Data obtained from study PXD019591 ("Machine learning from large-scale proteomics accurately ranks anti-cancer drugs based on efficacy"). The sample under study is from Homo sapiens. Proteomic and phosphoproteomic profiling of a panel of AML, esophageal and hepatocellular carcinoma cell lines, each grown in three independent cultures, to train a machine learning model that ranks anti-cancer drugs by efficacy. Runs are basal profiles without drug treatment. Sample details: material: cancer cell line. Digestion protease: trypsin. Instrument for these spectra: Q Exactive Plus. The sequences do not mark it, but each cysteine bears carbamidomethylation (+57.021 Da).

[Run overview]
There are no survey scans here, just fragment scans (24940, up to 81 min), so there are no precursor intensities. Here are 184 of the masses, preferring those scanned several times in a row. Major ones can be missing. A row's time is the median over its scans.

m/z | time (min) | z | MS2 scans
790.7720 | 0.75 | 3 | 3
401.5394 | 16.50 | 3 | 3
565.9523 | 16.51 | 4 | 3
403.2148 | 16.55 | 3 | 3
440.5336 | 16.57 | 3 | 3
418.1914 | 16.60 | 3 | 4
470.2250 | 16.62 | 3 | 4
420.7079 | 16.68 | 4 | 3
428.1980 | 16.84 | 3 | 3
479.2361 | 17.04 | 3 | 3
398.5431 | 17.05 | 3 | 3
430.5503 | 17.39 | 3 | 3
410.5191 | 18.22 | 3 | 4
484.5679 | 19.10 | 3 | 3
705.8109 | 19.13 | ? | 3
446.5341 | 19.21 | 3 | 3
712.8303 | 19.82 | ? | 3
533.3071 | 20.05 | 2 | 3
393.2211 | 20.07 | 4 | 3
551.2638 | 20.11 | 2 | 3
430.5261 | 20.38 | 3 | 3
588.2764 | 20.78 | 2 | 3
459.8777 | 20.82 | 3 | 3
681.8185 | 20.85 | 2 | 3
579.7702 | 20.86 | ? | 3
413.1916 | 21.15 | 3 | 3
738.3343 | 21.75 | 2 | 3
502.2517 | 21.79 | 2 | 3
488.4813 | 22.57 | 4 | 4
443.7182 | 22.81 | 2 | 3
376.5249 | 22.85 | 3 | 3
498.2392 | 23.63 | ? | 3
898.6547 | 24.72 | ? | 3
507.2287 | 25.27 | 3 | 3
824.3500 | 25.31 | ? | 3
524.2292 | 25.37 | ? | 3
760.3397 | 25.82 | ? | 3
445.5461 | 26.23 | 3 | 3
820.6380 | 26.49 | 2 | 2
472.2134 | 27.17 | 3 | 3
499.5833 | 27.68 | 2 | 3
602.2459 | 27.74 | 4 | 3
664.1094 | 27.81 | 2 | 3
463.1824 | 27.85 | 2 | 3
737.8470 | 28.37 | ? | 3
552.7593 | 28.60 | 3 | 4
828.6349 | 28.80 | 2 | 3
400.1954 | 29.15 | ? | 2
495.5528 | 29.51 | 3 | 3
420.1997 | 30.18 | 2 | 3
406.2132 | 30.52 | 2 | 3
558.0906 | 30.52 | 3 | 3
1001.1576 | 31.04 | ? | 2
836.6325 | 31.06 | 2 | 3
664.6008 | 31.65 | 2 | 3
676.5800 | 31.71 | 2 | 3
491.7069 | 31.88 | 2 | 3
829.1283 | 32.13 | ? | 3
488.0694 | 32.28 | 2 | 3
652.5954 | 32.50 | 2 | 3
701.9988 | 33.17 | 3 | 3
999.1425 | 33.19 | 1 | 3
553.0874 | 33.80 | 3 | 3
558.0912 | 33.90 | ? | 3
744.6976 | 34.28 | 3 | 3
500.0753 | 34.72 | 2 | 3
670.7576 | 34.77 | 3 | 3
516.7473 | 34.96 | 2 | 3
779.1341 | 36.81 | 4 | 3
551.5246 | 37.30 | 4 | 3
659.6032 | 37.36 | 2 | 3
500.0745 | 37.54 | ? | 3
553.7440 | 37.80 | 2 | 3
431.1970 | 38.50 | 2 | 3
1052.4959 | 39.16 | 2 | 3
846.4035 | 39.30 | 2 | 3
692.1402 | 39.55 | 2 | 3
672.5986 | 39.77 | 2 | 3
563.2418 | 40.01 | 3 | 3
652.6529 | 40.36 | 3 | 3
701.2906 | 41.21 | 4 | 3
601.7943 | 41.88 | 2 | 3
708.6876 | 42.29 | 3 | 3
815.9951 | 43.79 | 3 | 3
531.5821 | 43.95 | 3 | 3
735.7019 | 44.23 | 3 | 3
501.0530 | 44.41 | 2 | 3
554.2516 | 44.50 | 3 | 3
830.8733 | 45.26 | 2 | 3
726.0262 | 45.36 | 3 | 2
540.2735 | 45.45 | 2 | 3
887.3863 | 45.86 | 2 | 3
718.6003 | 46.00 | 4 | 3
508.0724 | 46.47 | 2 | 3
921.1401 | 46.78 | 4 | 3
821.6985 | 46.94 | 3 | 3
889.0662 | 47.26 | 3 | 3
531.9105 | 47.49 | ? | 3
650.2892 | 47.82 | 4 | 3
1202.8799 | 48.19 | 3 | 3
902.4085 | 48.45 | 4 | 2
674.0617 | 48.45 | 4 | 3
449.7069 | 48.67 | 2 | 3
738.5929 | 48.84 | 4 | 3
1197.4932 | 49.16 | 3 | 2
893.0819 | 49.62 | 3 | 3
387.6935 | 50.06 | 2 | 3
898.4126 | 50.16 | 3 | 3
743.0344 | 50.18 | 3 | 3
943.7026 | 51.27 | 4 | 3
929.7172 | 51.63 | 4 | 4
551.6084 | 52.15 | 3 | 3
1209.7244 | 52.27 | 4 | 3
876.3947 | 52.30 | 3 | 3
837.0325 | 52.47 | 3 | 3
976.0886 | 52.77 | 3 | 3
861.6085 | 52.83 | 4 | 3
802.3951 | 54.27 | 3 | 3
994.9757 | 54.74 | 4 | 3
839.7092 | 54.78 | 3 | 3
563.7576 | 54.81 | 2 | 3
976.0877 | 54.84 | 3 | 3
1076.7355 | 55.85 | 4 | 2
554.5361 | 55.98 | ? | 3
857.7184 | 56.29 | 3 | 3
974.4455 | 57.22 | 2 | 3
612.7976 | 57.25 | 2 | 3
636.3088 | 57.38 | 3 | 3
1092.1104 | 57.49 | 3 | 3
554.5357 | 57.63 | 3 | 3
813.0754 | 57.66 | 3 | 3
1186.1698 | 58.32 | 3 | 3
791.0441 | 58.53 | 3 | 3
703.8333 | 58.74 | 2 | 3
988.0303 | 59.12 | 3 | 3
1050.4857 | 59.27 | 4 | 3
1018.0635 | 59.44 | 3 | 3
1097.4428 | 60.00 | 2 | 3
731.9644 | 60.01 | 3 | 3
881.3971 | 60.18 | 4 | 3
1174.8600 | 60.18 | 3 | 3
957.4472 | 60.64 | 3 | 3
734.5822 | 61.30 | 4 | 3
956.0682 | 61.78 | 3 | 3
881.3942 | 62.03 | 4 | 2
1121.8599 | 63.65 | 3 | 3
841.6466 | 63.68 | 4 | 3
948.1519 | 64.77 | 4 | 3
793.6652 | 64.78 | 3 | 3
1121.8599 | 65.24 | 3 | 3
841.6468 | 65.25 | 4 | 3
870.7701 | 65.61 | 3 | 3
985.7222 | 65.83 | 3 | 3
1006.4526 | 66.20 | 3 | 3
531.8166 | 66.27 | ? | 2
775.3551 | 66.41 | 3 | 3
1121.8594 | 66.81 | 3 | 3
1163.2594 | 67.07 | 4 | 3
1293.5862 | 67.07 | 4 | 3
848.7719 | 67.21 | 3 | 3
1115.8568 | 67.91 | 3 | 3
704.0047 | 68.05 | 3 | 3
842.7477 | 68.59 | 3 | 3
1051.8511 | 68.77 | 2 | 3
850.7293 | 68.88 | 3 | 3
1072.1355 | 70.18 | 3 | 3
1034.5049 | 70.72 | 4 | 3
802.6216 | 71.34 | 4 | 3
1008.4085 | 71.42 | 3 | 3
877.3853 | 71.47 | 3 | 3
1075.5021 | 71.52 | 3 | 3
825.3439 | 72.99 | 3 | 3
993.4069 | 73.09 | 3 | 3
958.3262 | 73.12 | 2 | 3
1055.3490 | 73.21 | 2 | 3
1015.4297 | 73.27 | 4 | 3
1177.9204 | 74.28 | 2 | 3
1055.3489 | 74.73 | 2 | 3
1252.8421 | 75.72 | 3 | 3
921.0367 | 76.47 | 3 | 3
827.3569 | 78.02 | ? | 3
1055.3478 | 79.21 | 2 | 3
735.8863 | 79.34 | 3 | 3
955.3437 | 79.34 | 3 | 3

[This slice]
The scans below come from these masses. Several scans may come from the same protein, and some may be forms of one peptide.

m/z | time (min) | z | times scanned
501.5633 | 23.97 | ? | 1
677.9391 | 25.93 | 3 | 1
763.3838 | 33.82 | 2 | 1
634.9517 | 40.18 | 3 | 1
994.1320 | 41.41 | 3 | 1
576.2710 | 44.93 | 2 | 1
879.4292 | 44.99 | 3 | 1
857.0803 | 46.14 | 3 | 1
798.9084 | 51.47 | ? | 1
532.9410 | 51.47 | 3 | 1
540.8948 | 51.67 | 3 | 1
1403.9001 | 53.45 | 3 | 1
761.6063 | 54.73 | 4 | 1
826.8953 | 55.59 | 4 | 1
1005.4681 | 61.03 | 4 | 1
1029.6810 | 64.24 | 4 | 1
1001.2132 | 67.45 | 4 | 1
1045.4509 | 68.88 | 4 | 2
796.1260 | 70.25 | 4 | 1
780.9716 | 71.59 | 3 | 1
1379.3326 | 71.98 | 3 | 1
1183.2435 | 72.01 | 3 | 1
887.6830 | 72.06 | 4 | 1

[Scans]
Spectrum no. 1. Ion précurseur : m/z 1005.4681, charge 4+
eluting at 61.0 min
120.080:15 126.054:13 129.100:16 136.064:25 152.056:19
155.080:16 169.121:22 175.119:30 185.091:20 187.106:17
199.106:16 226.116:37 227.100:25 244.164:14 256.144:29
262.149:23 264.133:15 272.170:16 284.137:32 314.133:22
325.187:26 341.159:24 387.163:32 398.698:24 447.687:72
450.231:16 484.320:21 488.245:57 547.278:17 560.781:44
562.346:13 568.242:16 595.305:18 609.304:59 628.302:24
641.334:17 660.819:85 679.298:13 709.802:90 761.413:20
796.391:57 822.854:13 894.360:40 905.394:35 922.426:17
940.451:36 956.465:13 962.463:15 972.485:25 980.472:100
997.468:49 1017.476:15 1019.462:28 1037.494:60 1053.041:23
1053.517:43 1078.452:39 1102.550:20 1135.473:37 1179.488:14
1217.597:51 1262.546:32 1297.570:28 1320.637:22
First choice: QSHFPETLGPPSASSPESPVLAASPEPWGPSPAAS[Phospho]PESR
P(correct): 0.90
Fragment assignments: 120.080 immonium F; 155.080 int(GP); 175.119 y1; 185.091 int(PS); 199.106 int(PE-CO); 227.100 int(PE); 256.144 int(PW-CO); 262.149 y2; 284.137 int(PW); 314.133 int(SPE); 341.159 int(PWG); 398.698 y8-H3PO4^2; 447.687 y8^2; 488.245 y4; 568.242 y11^2; 595.305 int(PETLGP); 628.302 y6-H3PO4; 660.819 y13-H3PO4^2; 709.802 y13^2; 796.391 y8-H3PO4; 822.854 y15^2; 894.360 y8; 922.426 b8-H2O; 940.451 b8; 980.472 y10-H3PO4; 997.468 b9; 1037.494 y11-H3PO4; 1078.452 y10; 1135.473 y11; 1320.637 y13-H3PO4

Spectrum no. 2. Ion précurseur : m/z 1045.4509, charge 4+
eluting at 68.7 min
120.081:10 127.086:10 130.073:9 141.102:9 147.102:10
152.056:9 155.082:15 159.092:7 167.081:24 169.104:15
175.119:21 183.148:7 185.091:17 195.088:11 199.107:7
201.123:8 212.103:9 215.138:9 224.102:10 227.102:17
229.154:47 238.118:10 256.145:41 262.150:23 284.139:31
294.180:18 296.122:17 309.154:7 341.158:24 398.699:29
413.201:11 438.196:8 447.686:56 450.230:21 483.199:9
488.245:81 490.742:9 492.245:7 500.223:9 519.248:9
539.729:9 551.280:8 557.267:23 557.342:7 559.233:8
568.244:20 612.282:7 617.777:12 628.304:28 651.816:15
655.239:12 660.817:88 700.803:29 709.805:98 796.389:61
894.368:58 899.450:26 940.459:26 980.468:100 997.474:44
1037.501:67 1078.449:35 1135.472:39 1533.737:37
First choice: QSHFPETLGPPSASS[Phospho]PESPVLAAS[Phospho]PEPWGPSPAAS[Phospho]PESR
P(correct): 0.20
Also possible: QSHFPETLGPPSASS[Phospho]PES[Phospho]PVLAASPEPWGPSPAAS[Phospho]PESR [0.20]; QSHFPETLGPPSASSPES[Phospho]PVLAAS[Phospho]PEPWGPSPAAS[Phospho]PESR [0.15]; QSHFPETLGPPS[Phospho]ASS[Phospho]PESPVLAASPEPWGPSPAAS[Phospho]PESR [0.05]
Fragment assignments under the best match: 120.081 immonium F; 127.086 int(GP-CO); 155.082 int(GP); 159.092 immonium W; 167.081 int(PS-H2O); 175.119 y1; 185.091 int(PS); 199.107 int(PE-CO); 215.138 int(TL); 227.102 int(PE); 256.145 int(PW-CO); 262.150 y2; 284.139 int(PW); 341.158 int(PWG); 398.699 y8-H3PO4^2; 413.201 int(ESPV); 447.686 y8^2; 483.199 b4-NH3; 488.245 y4; 490.742 y10-H3PO4^2; 500.223 b4; 519.248 y11-H3PO4^2; 539.729 y10^2; 557.267 y5-H3PO4; 559.233 y11-H2O^2; 568.244 y11^2; 628.304 y6-H3PO4; 655.239 y5; 660.817 y13-H3PO4^2; 700.803 y13-H2O^2; 709.805 y13^2; 796.389 y8-H3PO4; 894.368 y8; 940.459 b8; 980.468 y10-H3PO4; 997.474 b9; 1037.501 y11-H3PO4; 1078.449 y10; 1135.472 y11

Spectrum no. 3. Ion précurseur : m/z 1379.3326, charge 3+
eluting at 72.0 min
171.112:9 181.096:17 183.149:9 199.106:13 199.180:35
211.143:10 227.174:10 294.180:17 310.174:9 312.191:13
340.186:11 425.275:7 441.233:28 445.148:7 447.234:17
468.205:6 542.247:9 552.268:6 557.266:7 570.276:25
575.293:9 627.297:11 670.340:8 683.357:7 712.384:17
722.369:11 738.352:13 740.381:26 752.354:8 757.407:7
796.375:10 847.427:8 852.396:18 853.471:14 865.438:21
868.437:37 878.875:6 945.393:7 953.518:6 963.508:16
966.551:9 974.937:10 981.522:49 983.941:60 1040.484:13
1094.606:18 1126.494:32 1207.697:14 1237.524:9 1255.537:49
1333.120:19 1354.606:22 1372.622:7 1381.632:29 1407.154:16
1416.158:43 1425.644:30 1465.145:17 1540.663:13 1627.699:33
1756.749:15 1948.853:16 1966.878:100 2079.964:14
First choice: IIPTLEEGLQLPSPTATSQLPLES[Phospho]DAVECLN[Deamidated]YQHYK
P(correct): 0.90
Fragment assignments: 199.180 a2; 227.174 b2; 294.180 int(IPT-H2O); 310.174 y2; 312.191 int(IPT); 340.186 int(PLE); 425.275 b4; 441.233 int(PTLE); 447.234 y3; 570.276 int(PTLEE); 575.293 y4; 627.297 int(PTLEEG); 738.352 y5; 853.471 b8; 966.551 b9; 974.937 y16-H3PO4^2; 1094.606 b10; 1126.494 y8; 1207.697 b11; 1237.524 y9-H2O; 1255.537 y9; 1354.606 y10; 1416.158 y25-H3PO4^2; 1425.644 y11; 1465.145 y25^2; 1540.663 y12; 1948.853 y16-H3PO4

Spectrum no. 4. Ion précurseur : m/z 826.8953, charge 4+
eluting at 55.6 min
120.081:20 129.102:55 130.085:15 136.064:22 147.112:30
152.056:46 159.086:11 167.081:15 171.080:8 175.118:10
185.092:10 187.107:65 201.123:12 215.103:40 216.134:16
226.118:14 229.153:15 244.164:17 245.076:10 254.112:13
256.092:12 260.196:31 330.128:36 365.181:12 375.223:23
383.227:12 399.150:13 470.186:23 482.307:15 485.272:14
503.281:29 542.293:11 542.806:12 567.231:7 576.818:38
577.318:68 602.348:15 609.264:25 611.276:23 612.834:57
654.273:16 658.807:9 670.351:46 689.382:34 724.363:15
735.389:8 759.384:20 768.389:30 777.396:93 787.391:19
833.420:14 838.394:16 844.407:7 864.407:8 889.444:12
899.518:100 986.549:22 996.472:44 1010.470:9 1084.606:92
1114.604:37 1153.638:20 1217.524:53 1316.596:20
First choice: KVDAQSSAGEEDVLLSKS[Phospho]PSSLSANIISS[Phospho]PK
P(correct): 0.35
Also possible: KVDAQSSAGEEDVLLSKSPS[Phospho]SLSANIISS[Phospho]PK [0.10]; KVDAQSSAGEEDVLLSKSPSS[Phospho]LSANIISS[Phospho]PK [0.10]; KVDAQSSAGEEDVLLS[Phospho]KSPSSLSANIISS[Phospho]PK [0.10]
Fragment assignments under the best match: 129.102 y1-H2O; 130.085 y1-NH3; 147.112 y1; 244.164 y2; 542.293 b5; 609.264 b12^2; 611.276 y5; 658.807 b13^2; 724.363 y6; 787.391 b8; 838.394 y7; 844.407 b9; 889.444 y17-H3PO4^2; 996.472 y9; 1217.524 b12; 1316.596 b13

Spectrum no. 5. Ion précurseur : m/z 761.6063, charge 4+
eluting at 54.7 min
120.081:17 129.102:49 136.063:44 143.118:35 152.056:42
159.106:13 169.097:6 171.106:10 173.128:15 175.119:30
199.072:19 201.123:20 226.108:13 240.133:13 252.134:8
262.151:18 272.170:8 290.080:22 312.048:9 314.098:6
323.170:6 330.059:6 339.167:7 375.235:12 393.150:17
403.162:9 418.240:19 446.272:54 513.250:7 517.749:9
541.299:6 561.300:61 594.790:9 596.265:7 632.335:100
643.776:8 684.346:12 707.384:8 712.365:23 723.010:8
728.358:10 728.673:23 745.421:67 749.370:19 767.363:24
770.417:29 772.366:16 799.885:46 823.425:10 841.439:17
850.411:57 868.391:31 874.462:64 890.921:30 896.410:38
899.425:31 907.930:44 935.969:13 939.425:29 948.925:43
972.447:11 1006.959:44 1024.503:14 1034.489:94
First choice: LSS[Phospho]SKENLDASKENGAGQICELADALSR
P(correct): 0.45
Also possible: LSSS[Phospho]KENLDASKENGAGQICELADALSR [0.40]
Fragment assignments under the best match: 173.128 a2; 175.119 y1; 201.123 b2; 262.151 y2; 290.080 int(CE); 375.235 y3; 403.162 int(ICE); 446.272 y4; 517.749 y9^2; 561.300 y5; 632.335 y6; 728.358 b7-H3PO4; 745.421 y7; 841.439 b8-H3PO4; 874.462 y8; 907.930 y17-NH3^2; 939.425 b8; 948.925 b18^2; 1034.489 y9

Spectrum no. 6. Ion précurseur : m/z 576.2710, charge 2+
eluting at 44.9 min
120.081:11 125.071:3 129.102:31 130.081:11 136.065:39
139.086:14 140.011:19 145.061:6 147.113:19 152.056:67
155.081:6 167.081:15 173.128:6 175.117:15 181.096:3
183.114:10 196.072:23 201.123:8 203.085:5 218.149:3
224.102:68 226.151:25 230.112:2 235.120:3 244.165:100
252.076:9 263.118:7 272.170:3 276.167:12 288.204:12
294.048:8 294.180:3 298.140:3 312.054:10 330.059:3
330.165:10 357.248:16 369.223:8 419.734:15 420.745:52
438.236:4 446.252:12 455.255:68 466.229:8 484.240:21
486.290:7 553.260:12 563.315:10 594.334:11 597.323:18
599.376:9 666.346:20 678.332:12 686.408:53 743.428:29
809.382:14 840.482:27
First choice: GSS[Phospho]PGSLEIPK
P(correct): 0.99
Fragment assignments: 129.102 y1-H2O; 145.061 b2; 147.113 y1; 244.165 y2; 294.048 b3-H2O; 330.165 int(SLE); 357.248 y3; 420.745 y8^2; 455.255 y9-H3PO4^2; 484.240 int(PGSLE); 486.290 y4; 597.323 int(PGSLEI); 599.376 y5; 686.408 y6; 743.428 y7; 840.482 y8

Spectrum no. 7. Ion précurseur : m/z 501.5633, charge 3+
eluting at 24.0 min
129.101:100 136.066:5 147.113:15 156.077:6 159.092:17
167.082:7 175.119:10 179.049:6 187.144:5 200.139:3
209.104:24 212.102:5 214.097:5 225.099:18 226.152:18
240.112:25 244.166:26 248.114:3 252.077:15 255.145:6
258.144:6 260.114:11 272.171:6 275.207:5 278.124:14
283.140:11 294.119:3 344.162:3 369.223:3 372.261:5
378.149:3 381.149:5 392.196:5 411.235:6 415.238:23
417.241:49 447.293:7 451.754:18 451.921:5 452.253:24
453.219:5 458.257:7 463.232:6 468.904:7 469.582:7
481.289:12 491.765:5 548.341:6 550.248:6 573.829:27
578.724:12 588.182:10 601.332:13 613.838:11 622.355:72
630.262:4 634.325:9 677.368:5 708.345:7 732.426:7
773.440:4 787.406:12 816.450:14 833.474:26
First choice: HAS[Phospho]PDKWNDKPK
P(correct): 0.99
Fragment assignments: 129.101 y1-H2O; 147.113 y1; 159.092 immonium W; 209.104 b2; 244.166 y2; 278.124 b3-H3PO4; 372.261 y3; 458.257 y7^2; 468.904 p-H3PO4^3; 588.182 b5; 601.332 y5; 630.262 b10^2; 634.325 y11-H3PO4^2; 787.406 y6

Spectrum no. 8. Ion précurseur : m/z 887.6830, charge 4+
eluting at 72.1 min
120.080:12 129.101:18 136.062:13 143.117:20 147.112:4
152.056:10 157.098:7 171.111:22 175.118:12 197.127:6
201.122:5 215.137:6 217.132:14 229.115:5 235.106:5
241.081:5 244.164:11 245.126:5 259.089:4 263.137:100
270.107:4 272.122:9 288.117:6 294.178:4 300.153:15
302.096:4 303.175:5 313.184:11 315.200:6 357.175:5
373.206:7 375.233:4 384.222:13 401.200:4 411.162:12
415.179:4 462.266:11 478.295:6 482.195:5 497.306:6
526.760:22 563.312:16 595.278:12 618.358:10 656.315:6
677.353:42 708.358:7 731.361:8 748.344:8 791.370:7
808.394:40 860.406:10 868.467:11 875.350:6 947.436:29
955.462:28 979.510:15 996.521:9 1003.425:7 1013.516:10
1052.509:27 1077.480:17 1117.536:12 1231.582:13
First choice: AVELGDELQIDAIDDQKCDILVQEELLAS[Phospho]PK
P(correct): 0.90
Fragment assignments: 129.101 y1-H2O; 143.117 a2; 147.112 y1; 157.098 y3-H3PO4^2; 171.111 b2; 244.164 y2; 300.153 b3; 302.096 int(GDE); 313.184 y3-H3PO4; 357.175 int(QID); 384.222 y4-H3PO4; 411.162 y3; 415.179 int(ELGD); 482.195 y4; 497.306 y5-H3PO4; 595.278 y5; 708.358 y6; 868.467 y8-H3PO4; 955.462 b9; 996.521 y9-H3PO4; 1077.480 y9-NH3; 1231.582 y21-H2O^2

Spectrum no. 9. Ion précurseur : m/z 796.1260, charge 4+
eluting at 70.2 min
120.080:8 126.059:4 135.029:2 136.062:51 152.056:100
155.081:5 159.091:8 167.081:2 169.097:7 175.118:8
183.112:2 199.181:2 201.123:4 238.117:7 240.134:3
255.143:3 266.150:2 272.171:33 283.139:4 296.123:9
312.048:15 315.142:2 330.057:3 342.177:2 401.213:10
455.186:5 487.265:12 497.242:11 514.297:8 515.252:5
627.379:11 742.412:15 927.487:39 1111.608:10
First choice: VTAGWPSEPGQGDLNPES[Phospho]PAALGQDLLEPR
P(correct): 0.65
Also possible: VTAGWPS[Phospho]EPGQGDLNPESPAALGQDLLEPR [0.20]
Fragment assignments under the best match: 155.081 int(PG); 159.091 immonium W; 169.097 int(PA); 175.118 y1; 183.112 b2-H2O; 201.123 b2; 240.134 int(PAA); 255.143 y2-NH3; 272.171 y2; 283.139 int(PGQ); 315.142 int(AGW); 401.213 y3; 455.186 int(PGQGD); 514.297 y4; 627.379 y5; 742.412 y6; 927.487 y8; 1111.608 y10

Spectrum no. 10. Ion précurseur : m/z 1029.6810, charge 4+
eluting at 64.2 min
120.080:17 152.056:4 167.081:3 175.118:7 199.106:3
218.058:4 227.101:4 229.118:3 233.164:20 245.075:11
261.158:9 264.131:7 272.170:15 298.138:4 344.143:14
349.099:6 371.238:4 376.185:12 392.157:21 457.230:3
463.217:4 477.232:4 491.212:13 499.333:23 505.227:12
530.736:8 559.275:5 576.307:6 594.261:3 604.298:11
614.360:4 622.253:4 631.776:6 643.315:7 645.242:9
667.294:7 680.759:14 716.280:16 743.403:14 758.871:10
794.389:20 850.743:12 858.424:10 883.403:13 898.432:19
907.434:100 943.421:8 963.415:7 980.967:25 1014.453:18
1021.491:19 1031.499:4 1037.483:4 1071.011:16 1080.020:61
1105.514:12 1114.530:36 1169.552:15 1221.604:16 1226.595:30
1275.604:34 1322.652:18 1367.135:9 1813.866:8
First choice: IFDEVMGCFSDS[Phospho]PPQS[Phospho]PTFPEAGHTSLYDEDKVPR
P(correct): 0.75
Also possible: IFDEVMGCFS[Phospho]DSPPQS[Phospho]PTFPEAGHTSLYDEDKVPR [0.20]
Fragment assignments under the best match: 120.080 immonium F; 175.118 y1; 199.106 int(PT); 218.058 int(GC); 227.101 int(PE); 229.118 int(EV); 233.164 a2; 245.075 int(DE); 261.158 b2; 272.170 y2; 298.138 int(PEA); 344.143 int(DEV); 349.099 int(MGC); 371.238 y3; 376.185 b3; 477.232 a4; 491.212 int(FDEV); 499.333 y4; 505.227 b4; 559.275 y9-NH3^2; 604.298 b5; 614.360 y5; 743.403 y6; 758.871 y13^2; 794.389 y14^2; 858.424 y7; 883.403 y23^3; 898.432 y16-H2O^2; 907.434 y16^2; 980.967 y17^2; 1021.491 y8; 1031.499 y18^2; 1071.011 y19-H2O^2; 1080.020 y19^2; 1114.530 y20-H3PO4^2; 1221.604 y10; 1275.604 y23-H3PO4^2; 1322.652 y11; 1813.866 y16

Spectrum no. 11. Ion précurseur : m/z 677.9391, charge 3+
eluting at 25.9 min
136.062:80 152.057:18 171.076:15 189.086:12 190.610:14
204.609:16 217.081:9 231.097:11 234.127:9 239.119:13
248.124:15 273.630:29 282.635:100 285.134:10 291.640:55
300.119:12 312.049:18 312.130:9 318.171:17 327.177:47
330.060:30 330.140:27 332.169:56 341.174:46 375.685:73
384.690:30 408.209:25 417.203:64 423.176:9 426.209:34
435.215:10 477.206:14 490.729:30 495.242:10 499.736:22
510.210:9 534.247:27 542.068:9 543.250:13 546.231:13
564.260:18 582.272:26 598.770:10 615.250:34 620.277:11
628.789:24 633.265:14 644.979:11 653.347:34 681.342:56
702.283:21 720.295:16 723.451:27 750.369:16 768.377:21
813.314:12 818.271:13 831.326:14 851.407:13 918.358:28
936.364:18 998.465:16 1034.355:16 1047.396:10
First choice: RGGHSSVSTESESSS[Phospho]FHSS
P(correct): 0.75
Also possible: RGGHSSVSTESESS[Phospho]SFHSS [0.15]; RGGHSSVSTESES[Phospho]SSFHSS [0.05]
Fragment assignments under the best match: 171.076 int(ST-H2O); 189.086 int(ST); 204.609 b4^2; 217.081 int(ES); 231.097 int(TE); 239.119 b5-H2O^2; 248.124 b5^2; 282.635 b6-H2O^2; 285.134 int(FH); 291.640 b6^2; 312.130 y3-H2O; 330.140 y3; 332.169 b7-H2O^2; 341.174 b7^2; 375.685 b8-H2O^2; 384.690 b8^2; 408.209 b4; 426.209 b9-H2O^2; 435.215 b9^2; 477.206 y4; 490.729 b10-H2O^2; 495.242 b5; 499.736 b10^2; 534.247 b11-H2O^2; 543.250 b11^2; 546.231 y5-H3PO4; 564.260 b6-H2O; 582.272 b6; 598.770 b12-H2O^2; 633.265 y6-H3PO4; 653.347 a7; 681.342 b7; 720.295 y7-H3PO4; 750.369 b8-H2O; 768.377 b8; 818.271 y7; 851.407 b9-H2O; 936.364 y9-H3PO4; 998.465 b10

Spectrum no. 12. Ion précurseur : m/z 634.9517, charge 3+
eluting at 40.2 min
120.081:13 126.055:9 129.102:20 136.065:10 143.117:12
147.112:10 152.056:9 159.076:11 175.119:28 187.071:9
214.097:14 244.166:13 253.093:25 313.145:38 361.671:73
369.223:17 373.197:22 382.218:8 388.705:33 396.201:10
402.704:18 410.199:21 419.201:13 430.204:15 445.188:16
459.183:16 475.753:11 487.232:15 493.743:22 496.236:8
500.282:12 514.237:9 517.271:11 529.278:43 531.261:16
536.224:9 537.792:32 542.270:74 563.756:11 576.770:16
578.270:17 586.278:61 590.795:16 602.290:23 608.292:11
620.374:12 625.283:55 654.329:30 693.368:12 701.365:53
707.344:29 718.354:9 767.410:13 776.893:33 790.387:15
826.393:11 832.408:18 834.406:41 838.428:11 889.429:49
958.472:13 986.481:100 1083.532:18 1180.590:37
First choice: HDFRS[Phospho]PPPGMGLNQNR
P(correct): 0.99
Fragment assignments: 120.081 immonium F; 175.119 y1; 253.093 b2; 313.145 b5-H3PO4^2; 361.671 b6-H3PO4^2; 410.199 b7-H3PO4^2; 419.201 int(DFR); 459.183 b7^2; 487.232 b9-H3PO4^2; 493.743 y9^2; 514.237 y4-NH3; 531.261 y4; 536.224 b9^2; 542.270 y10^2; 590.795 y11^2; 602.290 p-H3PO4^3; 625.283 b5-H3PO4; 701.365 y6; 776.893 y14-H3PO4^2; 832.408 y7; 834.406 y15-H3PO4^2; 889.429 y8; 986.481 y9; 1083.532 y10; 1180.590 y11

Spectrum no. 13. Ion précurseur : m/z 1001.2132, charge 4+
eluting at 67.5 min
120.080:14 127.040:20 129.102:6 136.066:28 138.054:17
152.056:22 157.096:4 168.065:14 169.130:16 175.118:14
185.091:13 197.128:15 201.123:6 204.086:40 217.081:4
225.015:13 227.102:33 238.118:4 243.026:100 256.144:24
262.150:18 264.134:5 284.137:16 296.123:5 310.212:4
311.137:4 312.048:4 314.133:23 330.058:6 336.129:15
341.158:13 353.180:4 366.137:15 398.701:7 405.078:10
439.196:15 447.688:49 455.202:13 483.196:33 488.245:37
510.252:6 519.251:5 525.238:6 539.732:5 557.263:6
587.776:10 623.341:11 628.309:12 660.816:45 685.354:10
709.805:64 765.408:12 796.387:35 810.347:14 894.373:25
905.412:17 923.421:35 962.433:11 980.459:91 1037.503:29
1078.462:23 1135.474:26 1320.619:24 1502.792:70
Relative to scan 1, this peptide measures about 17.02 Da lighter. Shared peaks include that scan's y1, y2, y4, y8, y8^2, y10, y11 and y13^2. Moved by the same mass: scan 1's b8 to 923.421.
First choice: [Gln->pyro-Glu]-QSHFPETLGPPSASSPESPVLAASPEPWGPSPAAS[Phospho]PESR
P(correct): 0.90
Fragment assignments: 120.080 immonium F; 157.096 int(PS-CO); 175.118 y1; 185.091 int(PS); 197.128 int(PV); 217.081 int(ES); 227.102 int(PE); 256.144 int(PW-CO); 262.150 y2; 284.137 int(PW); 296.123 int(SPE-H2O); 310.212 int(PVL); 314.133 int(SPE); 336.129 b3; 341.158 int(PWG); 353.180 int(PPSA); 398.701 y8-H3PO4^2; 447.688 y8^2; 455.202 a4; 483.196 b4; 488.245 y4; 510.252 int(PESPV); 519.251 y11-H3PO4^2; 539.732 y10^2; 557.263 y5-H3PO4; 587.776 b11^2; 623.341 int(PESPVL); 628.309 y6-H3PO4; 660.816 y13-H3PO4^2; 709.805 y13^2; 796.387 y8-H3PO4; 810.347 b7; 894.373 y8; 905.412 b8-H2O; 923.421 b8; 962.433 b9-H2O; 1037.503 y11-H3PO4; 1078.462 y10; 1135.474 y11; 1320.619 y13-H3PO4

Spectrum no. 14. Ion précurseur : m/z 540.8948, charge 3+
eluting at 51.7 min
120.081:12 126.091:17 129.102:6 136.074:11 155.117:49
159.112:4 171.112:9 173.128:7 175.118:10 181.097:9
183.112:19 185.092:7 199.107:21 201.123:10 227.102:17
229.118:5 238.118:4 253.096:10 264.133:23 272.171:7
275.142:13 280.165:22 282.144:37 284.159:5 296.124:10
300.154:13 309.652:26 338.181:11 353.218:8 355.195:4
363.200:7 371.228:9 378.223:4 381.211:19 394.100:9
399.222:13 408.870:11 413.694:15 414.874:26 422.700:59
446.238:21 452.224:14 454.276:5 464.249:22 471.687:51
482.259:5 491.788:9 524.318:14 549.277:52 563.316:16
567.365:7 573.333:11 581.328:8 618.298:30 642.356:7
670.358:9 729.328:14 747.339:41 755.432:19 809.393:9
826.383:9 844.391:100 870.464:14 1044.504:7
First choice: S[Phospho]LPTTVPES[Phospho]PNYR
P(correct): 0.65
Also possible: SLPT[Phospho]TVPES[Phospho]PNYR [0.20]; SLPTT[Phospho]VPES[Phospho]PNYR [0.15]
Fragment assignments under the best match: 136.074 immonium Y; 171.112 int(PT-CO); 173.128 int(TV-CO); 175.118 y1; 181.097 int(PT-H2O); 183.112 b2-H3PO4; 199.107 int(PT); 201.123 int(TV); 227.102 int(PE); 253.096 a2; 275.142 y4^2; 280.165 b3-H3PO4; 282.144 int(PTT-H2O); 300.154 int(PTT); 309.652 y5-H3PO4^2; 338.181 y2; 381.211 b4-H3PO4; 394.100 int(PES[Phospho]); 399.222 int(PTTV); 422.700 y7-H3PO4^2; 452.224 y3; 471.687 y7^2; 482.259 b5-H3PO4; 549.277 y4; 581.328 b6-H3PO4; 618.298 y5-H3PO4; 747.339 y6-H3PO4; 844.391 y7-H3PO4; 1044.504 y9-H3PO4

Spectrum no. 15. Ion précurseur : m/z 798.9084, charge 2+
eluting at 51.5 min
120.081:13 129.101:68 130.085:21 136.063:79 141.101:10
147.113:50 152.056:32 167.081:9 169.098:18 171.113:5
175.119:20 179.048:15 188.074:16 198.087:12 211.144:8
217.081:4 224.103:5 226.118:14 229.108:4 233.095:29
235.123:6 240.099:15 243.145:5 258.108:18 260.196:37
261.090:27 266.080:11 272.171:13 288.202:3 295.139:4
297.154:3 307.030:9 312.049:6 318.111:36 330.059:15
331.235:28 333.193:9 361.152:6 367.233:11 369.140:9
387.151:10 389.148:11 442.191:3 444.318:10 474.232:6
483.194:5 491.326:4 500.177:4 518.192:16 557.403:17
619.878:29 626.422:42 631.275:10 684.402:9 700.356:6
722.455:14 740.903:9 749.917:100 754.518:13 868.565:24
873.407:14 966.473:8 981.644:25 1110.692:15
First choice: MEGAEINKS[Phospho]LLALK
P(correct): 0.99
Fragment assignments: 129.101 y1-H2O; 130.085 y1-NH3; 147.113 y1; 233.095 a2; 240.099 int(EGA-H2O); 243.145 int(NK); 258.108 int(EGA); 260.196 y2; 261.090 b2; 318.111 b3; 331.235 y3; 361.152 a4; 387.151 int(EGAE); 389.148 b4; 444.318 y4; 491.326 y9-H3PO4^2; 500.177 b5-H2O; 518.192 b5; 557.403 y5; 619.878 y12-H3PO4^2; 626.422 y6-H3PO4; 631.275 b6; 684.402 y13-H3PO4^2; 749.917 p-H3PO4^2; 754.518 y7-H3PO4; 868.565 y8-H3PO4; 873.407 b8; 981.644 y9-H3PO4; 1110.692 y10-H3PO4

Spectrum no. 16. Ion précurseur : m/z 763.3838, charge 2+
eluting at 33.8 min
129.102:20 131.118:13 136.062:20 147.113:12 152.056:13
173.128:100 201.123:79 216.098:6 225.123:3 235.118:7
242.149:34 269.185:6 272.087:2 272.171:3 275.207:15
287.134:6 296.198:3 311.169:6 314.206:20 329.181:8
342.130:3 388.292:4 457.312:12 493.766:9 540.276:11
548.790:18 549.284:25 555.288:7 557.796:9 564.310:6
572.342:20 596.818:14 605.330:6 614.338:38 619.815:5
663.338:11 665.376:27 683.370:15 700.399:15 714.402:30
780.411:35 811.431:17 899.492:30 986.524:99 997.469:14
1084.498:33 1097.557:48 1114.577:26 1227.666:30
First choice: SIIQSAQQDS[Phospho]IKK
P(correct): 0.99
Fragment assignments: 129.102 y1-H2O; 147.113 y1; 173.128 a2; 201.123 b2; 216.098 int(QS); 242.149 int(IQ); 275.207 y2; 287.134 int(QSA); 296.198 b3-H2O; 311.169 int(IQS-H2O); 314.206 b3; 329.181 int(IQS); 388.292 y3; 457.312 y4-H3PO4; 493.766 y9-H3PO4^2; 555.288 y4; 557.796 y10-H3PO4^2; 572.342 y5-H3PO4; 614.338 y11-H3PO4^2; 700.399 y6-H3PO4; 714.402 p-H3PO4^2; 899.492 y8-H3PO4; 986.524 y9-H3PO4; 997.469 y8; 1084.498 y9; 1114.577 y10-H3PO4; 1227.666 y11-H3PO4

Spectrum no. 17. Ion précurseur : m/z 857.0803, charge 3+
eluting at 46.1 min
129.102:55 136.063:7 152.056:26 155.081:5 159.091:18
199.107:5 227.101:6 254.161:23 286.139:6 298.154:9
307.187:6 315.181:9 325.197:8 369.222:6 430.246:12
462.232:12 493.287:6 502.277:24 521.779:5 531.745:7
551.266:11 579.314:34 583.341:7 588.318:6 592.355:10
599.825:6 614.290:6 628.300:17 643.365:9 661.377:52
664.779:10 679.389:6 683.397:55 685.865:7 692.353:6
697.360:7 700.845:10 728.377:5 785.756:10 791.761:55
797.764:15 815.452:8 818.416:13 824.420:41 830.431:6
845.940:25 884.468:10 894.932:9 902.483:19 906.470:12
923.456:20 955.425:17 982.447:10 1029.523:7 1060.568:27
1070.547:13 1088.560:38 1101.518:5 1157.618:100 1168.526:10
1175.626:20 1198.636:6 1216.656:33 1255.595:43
First choice: RPAPAVS[Phospho]PGSWKPGPPGS[Phospho]PRPWK
P(correct): 0.85
Also possible: RPAPAVSPGS[Phospho]WKPGPPGS[Phospho]PRPWK [0.10]
Fragment assignments under the best match: 129.102 y1-H2O; 155.081 int(PG); 159.091 immonium W; 254.161 b2; 307.187 b3-H2O; 315.181 y2-H2O; 325.197 b3; 430.246 y3; 493.287 b5; 502.277 y9-H3PO4^2; 551.266 y9^2; 579.314 y11-H3PO4^2; 592.355 b6; 628.300 y11^2; 643.365 y12-H3PO4^2; 661.377 b7-H3PO4; 683.397 y5; 685.865 b14-H3PO4^2; 692.353 y12^2; 815.452 b9-H3PO4; 824.420 p-H3PO4^3; 894.932 b18-H3PO4^2; 902.483 b10-H3PO4; 982.447 b10-H2O; 1060.568 y10-H3PO4; 1088.560 b11-H3PO4; 1101.518 y9; 1157.618 y11-H3PO4; 1168.526 b11-H2O; 1216.656 b12-H3PO4; 1255.595 y11

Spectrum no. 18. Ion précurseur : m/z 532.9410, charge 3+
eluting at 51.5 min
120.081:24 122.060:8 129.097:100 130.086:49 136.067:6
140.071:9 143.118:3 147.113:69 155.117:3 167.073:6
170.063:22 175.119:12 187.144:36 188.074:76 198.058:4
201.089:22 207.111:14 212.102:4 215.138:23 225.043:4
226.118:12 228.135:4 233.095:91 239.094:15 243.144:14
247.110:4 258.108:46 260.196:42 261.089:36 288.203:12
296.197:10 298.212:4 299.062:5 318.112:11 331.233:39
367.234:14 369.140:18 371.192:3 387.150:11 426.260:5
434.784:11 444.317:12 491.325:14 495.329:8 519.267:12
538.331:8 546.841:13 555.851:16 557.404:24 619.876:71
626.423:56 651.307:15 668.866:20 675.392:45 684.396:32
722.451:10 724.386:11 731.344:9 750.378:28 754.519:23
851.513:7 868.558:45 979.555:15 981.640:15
The same neutral mass as scan 15, in a different charge state and at about the same time. Shared peaks include that scan's b2, b3, y1, y2, y3, y4 and y5.
First choice: MEGAEINKS[Phospho]LLALK
P(correct): 0.99
Fragment assignments: 130.086 y1-NH3; 147.113 y1; 228.135 int(IN); 233.095 a2; 243.144 int(NK); 258.108 int(EGA); 260.196 y2; 261.089 b2; 298.212 int(LLA); 318.112 b3; 331.233 y3; 371.192 int(GAEI); 387.150 int(EGAE); 434.784 y8-H3PO4^2; 444.317 y4; 491.325 y9-H3PO4^2; 555.851 y10-H3PO4^2; 557.404 y5; 619.876 y12-H3PO4^2; 626.423 y6-H3PO4; 668.866 y12^2; 684.396 y13-H3PO4^2; 754.519 y7-H3PO4; 868.558 y8-H3PO4; 981.640 y9-H3PO4

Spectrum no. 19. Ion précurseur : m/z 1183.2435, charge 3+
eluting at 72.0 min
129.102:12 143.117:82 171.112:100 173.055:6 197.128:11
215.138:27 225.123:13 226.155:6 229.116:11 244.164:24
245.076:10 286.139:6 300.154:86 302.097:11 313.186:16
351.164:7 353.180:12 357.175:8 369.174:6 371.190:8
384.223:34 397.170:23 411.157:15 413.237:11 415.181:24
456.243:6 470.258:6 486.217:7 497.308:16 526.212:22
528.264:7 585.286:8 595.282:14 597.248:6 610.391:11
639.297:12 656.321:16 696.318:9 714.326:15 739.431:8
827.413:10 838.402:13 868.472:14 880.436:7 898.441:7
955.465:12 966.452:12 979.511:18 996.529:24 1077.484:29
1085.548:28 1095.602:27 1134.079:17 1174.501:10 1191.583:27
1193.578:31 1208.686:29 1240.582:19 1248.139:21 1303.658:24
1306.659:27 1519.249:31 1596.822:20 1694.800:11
Same neutral mass as scan 8, at another charge and at about the same time. Recurring here: that scan's b2, b3, b9, y2 and y5.
First choice: AVELGDELQIDAIDDQKCDILVQEELLAS[Phospho]PK
P(correct): 0.99
Fragment assignments: 129.102 y1-H2O; 143.117 a2; 171.112 b2; 173.055 int(GD); 226.155 y2-H2O; 229.116 int(VE); 244.164 y2; 245.076 int(DE); 286.139 int(LGD); 300.154 b3; 302.097 int(GDE); 313.186 y3-H3PO4; 353.180 int(ELQ-H2O); 357.175 int(QID); 371.190 int(ELQ); 384.223 y4-H3PO4; 413.237 b4; 415.181 int(ELGD); 470.258 b5; 486.217 int(DELQ); 497.308 y5-H3PO4; 585.286 b6; 595.282 y5; 610.391 y6-H3PO4; 696.318 b7-H2O; 714.326 b7; 739.431 y7-H3PO4; 827.413 b8; 868.472 y8-H3PO4; 955.465 b9; 966.452 y8; 996.529 y9-H3PO4; 1077.484 y9-NH3; 1095.602 y10-H3PO4; 1134.079 y20-H3PO4^2; 1191.583 y21-H3PO4^2; 1193.578 y10; 1208.686 y11-H3PO4; 1240.582 y21^2; 1248.139 y22-H3PO4^2; 1306.659 y11; 1519.249 y27-H3PO4^2; 1596.822 y14-H3PO4; 1694.800 y14

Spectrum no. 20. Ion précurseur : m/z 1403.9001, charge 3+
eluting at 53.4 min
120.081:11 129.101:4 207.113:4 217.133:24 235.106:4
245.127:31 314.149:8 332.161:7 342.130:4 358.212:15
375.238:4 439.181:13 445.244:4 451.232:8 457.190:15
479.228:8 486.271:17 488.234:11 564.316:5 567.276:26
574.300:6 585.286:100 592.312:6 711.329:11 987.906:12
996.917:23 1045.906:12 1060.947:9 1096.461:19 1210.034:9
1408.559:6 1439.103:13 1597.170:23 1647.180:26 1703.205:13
First choice: FSPFLQTAEDNTQDEVAGAPADHHGPS[Phospho]DEEQGS[Phospho]PPEDK
P(correct): 0.55
Fragment assignments: 120.081 immonium F; 129.101 y1-H2O; 207.113 a2; 217.133 int(PF-CO); 235.106 b2; 245.127 int(PF); 314.149 b3-H2O; 332.161 b3; 342.130 int(PED); 358.212 int(PFL); 439.181 int(PPED); 445.244 int(SPFL); 451.232 a4; 479.228 b4; 486.271 int(PFLQ); 488.234 y4; 564.316 a5; 567.276 y5-H2O; 574.300 b5-H2O; 585.286 y5; 592.312 b5; 711.329 y7-H3PO4; 1045.906 y19-H3PO4^2

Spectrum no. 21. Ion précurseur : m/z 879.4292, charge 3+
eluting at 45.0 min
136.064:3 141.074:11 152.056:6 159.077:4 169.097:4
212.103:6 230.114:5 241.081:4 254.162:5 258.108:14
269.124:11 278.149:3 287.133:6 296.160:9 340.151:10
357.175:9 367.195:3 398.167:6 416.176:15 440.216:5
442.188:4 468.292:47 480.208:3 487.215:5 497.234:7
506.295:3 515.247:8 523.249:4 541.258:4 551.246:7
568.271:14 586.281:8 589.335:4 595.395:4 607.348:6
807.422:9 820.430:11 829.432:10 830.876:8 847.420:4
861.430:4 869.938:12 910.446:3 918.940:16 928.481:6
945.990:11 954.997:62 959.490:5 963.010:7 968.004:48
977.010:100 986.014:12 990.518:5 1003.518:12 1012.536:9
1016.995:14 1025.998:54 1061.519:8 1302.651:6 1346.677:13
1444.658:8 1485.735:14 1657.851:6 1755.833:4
First choice: GTQEVAPPTPLTPTSHTANTS[Phospho]PRPV
P(correct): 0.80
Also possible: GTQEVAPPTPLTPTSHTANT[Phospho]SPRPV [0.05]
Fragment assignments under the best match: 159.077 b2; 169.097 int(AP); 212.103 int(TQ-H2O); 230.114 int(TQ); 254.162 int(PR); 258.108 int(QE); 269.124 b3-H2O; 278.149 int(PPT-H2O); 287.133 b3; 296.160 int(PPT); 357.175 int(QEV); 367.195 int(APPT); 398.167 b4-H2O; 416.176 b4; 468.292 y4; 497.234 b5-H2O; 506.295 int(PPTPL); 515.247 b5; 568.271 b6-H2O; 586.281 b6; 829.432 y16-H3PO4^2; 928.481 y18-H3PO4^2; 977.010 y19-H3PO4^2; 1012.536 y20-H3PO4^2; 1016.995 y19-H2O^2; 1025.998 y19^2; 1061.519 y20^2; 1346.677 y13-H3PO4; 1444.658 y13; 1657.851 y16-H3PO4; 1755.833 y16

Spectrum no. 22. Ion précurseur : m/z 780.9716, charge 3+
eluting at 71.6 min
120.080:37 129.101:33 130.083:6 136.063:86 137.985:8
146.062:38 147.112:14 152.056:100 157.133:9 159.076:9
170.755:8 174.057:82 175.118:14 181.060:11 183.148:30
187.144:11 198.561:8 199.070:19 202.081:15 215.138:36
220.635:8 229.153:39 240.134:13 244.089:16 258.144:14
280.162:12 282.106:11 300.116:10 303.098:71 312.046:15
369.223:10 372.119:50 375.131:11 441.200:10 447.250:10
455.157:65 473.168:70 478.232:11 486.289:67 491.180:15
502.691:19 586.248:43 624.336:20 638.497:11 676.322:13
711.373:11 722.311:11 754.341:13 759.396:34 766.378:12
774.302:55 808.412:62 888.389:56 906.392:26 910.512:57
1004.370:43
First choice: [Acetyl]-MESTLSASNMQDPSS[Phospho]S[Phospho]PLEK
P(correct): 0.75
Also possible: [Acetyl]-MESTLSASNMQDPS[Phospho]SS[Phospho]PLEK [0.10]
Fragment assignments under the best match: 129.101 y1-H2O; 146.062 a1; 147.112 y1; 174.057 b1; 258.144 y2-H2O; 282.106 int(DPS-H2O); 300.116 int(DPS); 303.098 b2; 372.119 b3-H2O; 375.131 int(MQD); 473.168 b4-H2O; 486.289 y4; 491.180 b4; 502.691 y8^2; 586.248 b5-H2O; 722.311 y6-H3PO4; 906.392 y8-H3PO4; 1004.370 y8

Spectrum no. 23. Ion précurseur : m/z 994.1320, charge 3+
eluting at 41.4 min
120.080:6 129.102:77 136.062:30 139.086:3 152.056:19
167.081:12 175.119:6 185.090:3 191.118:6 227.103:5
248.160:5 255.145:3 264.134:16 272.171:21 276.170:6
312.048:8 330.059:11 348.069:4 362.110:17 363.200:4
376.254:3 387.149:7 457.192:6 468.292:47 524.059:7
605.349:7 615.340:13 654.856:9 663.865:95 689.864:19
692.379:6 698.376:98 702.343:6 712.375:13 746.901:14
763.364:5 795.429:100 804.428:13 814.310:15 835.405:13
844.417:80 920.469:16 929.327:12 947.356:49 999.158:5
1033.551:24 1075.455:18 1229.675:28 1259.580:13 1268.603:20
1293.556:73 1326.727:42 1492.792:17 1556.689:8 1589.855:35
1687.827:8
First choice: AFKPEETSSNSDPPS[Phospho]PPVLNNSHPVPR
P(correct): 0.99
Fragment assignments: 120.080 immonium F; 175.119 y1; 191.118 a2; 227.103 int(PE); 255.145 y2-NH3; 272.171 y2; 276.170 int(FK); 362.110 int(PPS[Phospho]); 457.192 int(PEET); 468.292 y4; 605.349 y5; 615.340 y11^2; 654.856 y12-H2O^2; 663.865 y12^2; 692.379 y6; 698.376 y13-H3PO4^2; 702.343 b6; 746.901 y14-H3PO4^2; 795.429 y15-H3PO4^2; 835.405 y15-H2O^2; 844.417 y15^2; 920.469 y8; 1033.551 y9; 1229.675 y11; 1268.603 y24-H3PO4^2; 1293.556 b12; 1326.727 y12; 1492.792 y14-H3PO4; 1556.689 b15-H3PO4; 1589.855 y15-H3PO4; 1687.827 y15

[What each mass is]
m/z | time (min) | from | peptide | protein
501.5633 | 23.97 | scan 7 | HAS[Phospho]PDKWNDKPK | CHAMP1
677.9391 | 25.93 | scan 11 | RGGHSSVSTESESSS[Phospho]FHSS (site uncertain) | CXCR4
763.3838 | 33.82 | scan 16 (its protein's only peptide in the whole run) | SIIQSAQQDS[Phospho]IKK | GCN1 (rests on one peptide)
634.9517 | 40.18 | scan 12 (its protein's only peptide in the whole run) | HDFRS[Phospho]PPPGMGLNQNR | SFPQ (rests on one peptide)
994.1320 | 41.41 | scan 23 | AFKPEETSSNSDPPS[Phospho]PPVLNNSHPVPR | ZFC3H1
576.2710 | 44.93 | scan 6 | GSS[Phospho]PGSLEIPK | RALGAPA1
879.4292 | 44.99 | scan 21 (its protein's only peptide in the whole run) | GTQEVAPPTPLTPTSHTANTS[Phospho]PRPV (site uncertain) | CSNK1D (or a close relative) (rests on one peptide)
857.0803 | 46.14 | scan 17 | RPAPAVS[Phospho]PGSWKPGPPGS[Phospho]PRPWK (site uncertain) | CHAMP1
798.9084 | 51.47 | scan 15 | MEGAEINKS[Phospho]LLALK | KIF2C
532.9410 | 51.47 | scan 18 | MEGAEINKS[Phospho]LLALK | KIF2C
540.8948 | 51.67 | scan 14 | S[Phospho]LPTTVPES[Phospho]PNYR (site uncertain) | LARP1
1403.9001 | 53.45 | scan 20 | FSPFLQTAEDNTQDEVAGAPADHHGPS[Phospho]DEEQGS[Phospho]PPEDK (uncertain) | RREB1, if the peptide is right
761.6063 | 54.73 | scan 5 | LSS[Phospho]SKENLDASKENGAGQICELADALSR (site uncertain) | USP32
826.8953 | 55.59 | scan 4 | KVDAQSSAGEEDVLLSKS[Phospho]PSSLSANIISS[Phospho]PK (only a guess) | USP32, if the peptide is right
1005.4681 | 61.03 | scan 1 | QSHFPETLGPPSASSPESPVLAASPEPWGPSPAAS[Phospho]PESR | CHAMP1
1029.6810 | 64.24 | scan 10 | IFDEVMGCFSDS[Phospho]PPQS[Phospho]PTFPEAGHTSLYDEDKVPR (site uncertain) | ACACA
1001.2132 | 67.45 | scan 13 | [Gln->pyro-Glu]-QSHFPETLGPPSASSPESPVLAASPEPWGPSPAAS[Phospho]PESR | CHAMP1
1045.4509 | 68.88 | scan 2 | QSHFPETLGPPSASS[Phospho]PESPVLAAS[Phospho]PEPWGPSPAAS[Phospho]PESR (only a guess) | CHAMP1, if the peptide is right
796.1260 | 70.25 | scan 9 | VTAGWPSEPGQGDLNPES[Phospho]PAALGQDLLEPR (site uncertain) | RREB1
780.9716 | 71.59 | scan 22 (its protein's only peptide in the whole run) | [Acetyl]-MESTLSASNMQDPSS[Phospho]S[Phospho]PLEK (site uncertain) | SFMBT2 (rests on one peptide)
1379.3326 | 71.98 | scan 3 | IIPTLEEGLQLPSPTATSQLPLES[Phospho]DAVECLN[Deamidated]YQHYK | HNRNPK
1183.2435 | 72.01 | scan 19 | AVELGDELQIDAIDDQKCDILVQEELLAS[Phospho]PK | CHAMP1
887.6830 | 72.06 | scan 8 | AVELGDELQIDAIDDQKCDILVQEELLAS[Phospho]PK | CHAMP1

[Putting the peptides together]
- Scans 1, 7, 8, 13, 17 and 19: 4 peptides of Chromosome alignment-maintaining phosphoprotein 1 (CHAMP1, Q96JM3). These scans cover residues 85-96, 230-268, 302-324 and 575-605 of its 812 residues. Scan 2 may belong here too.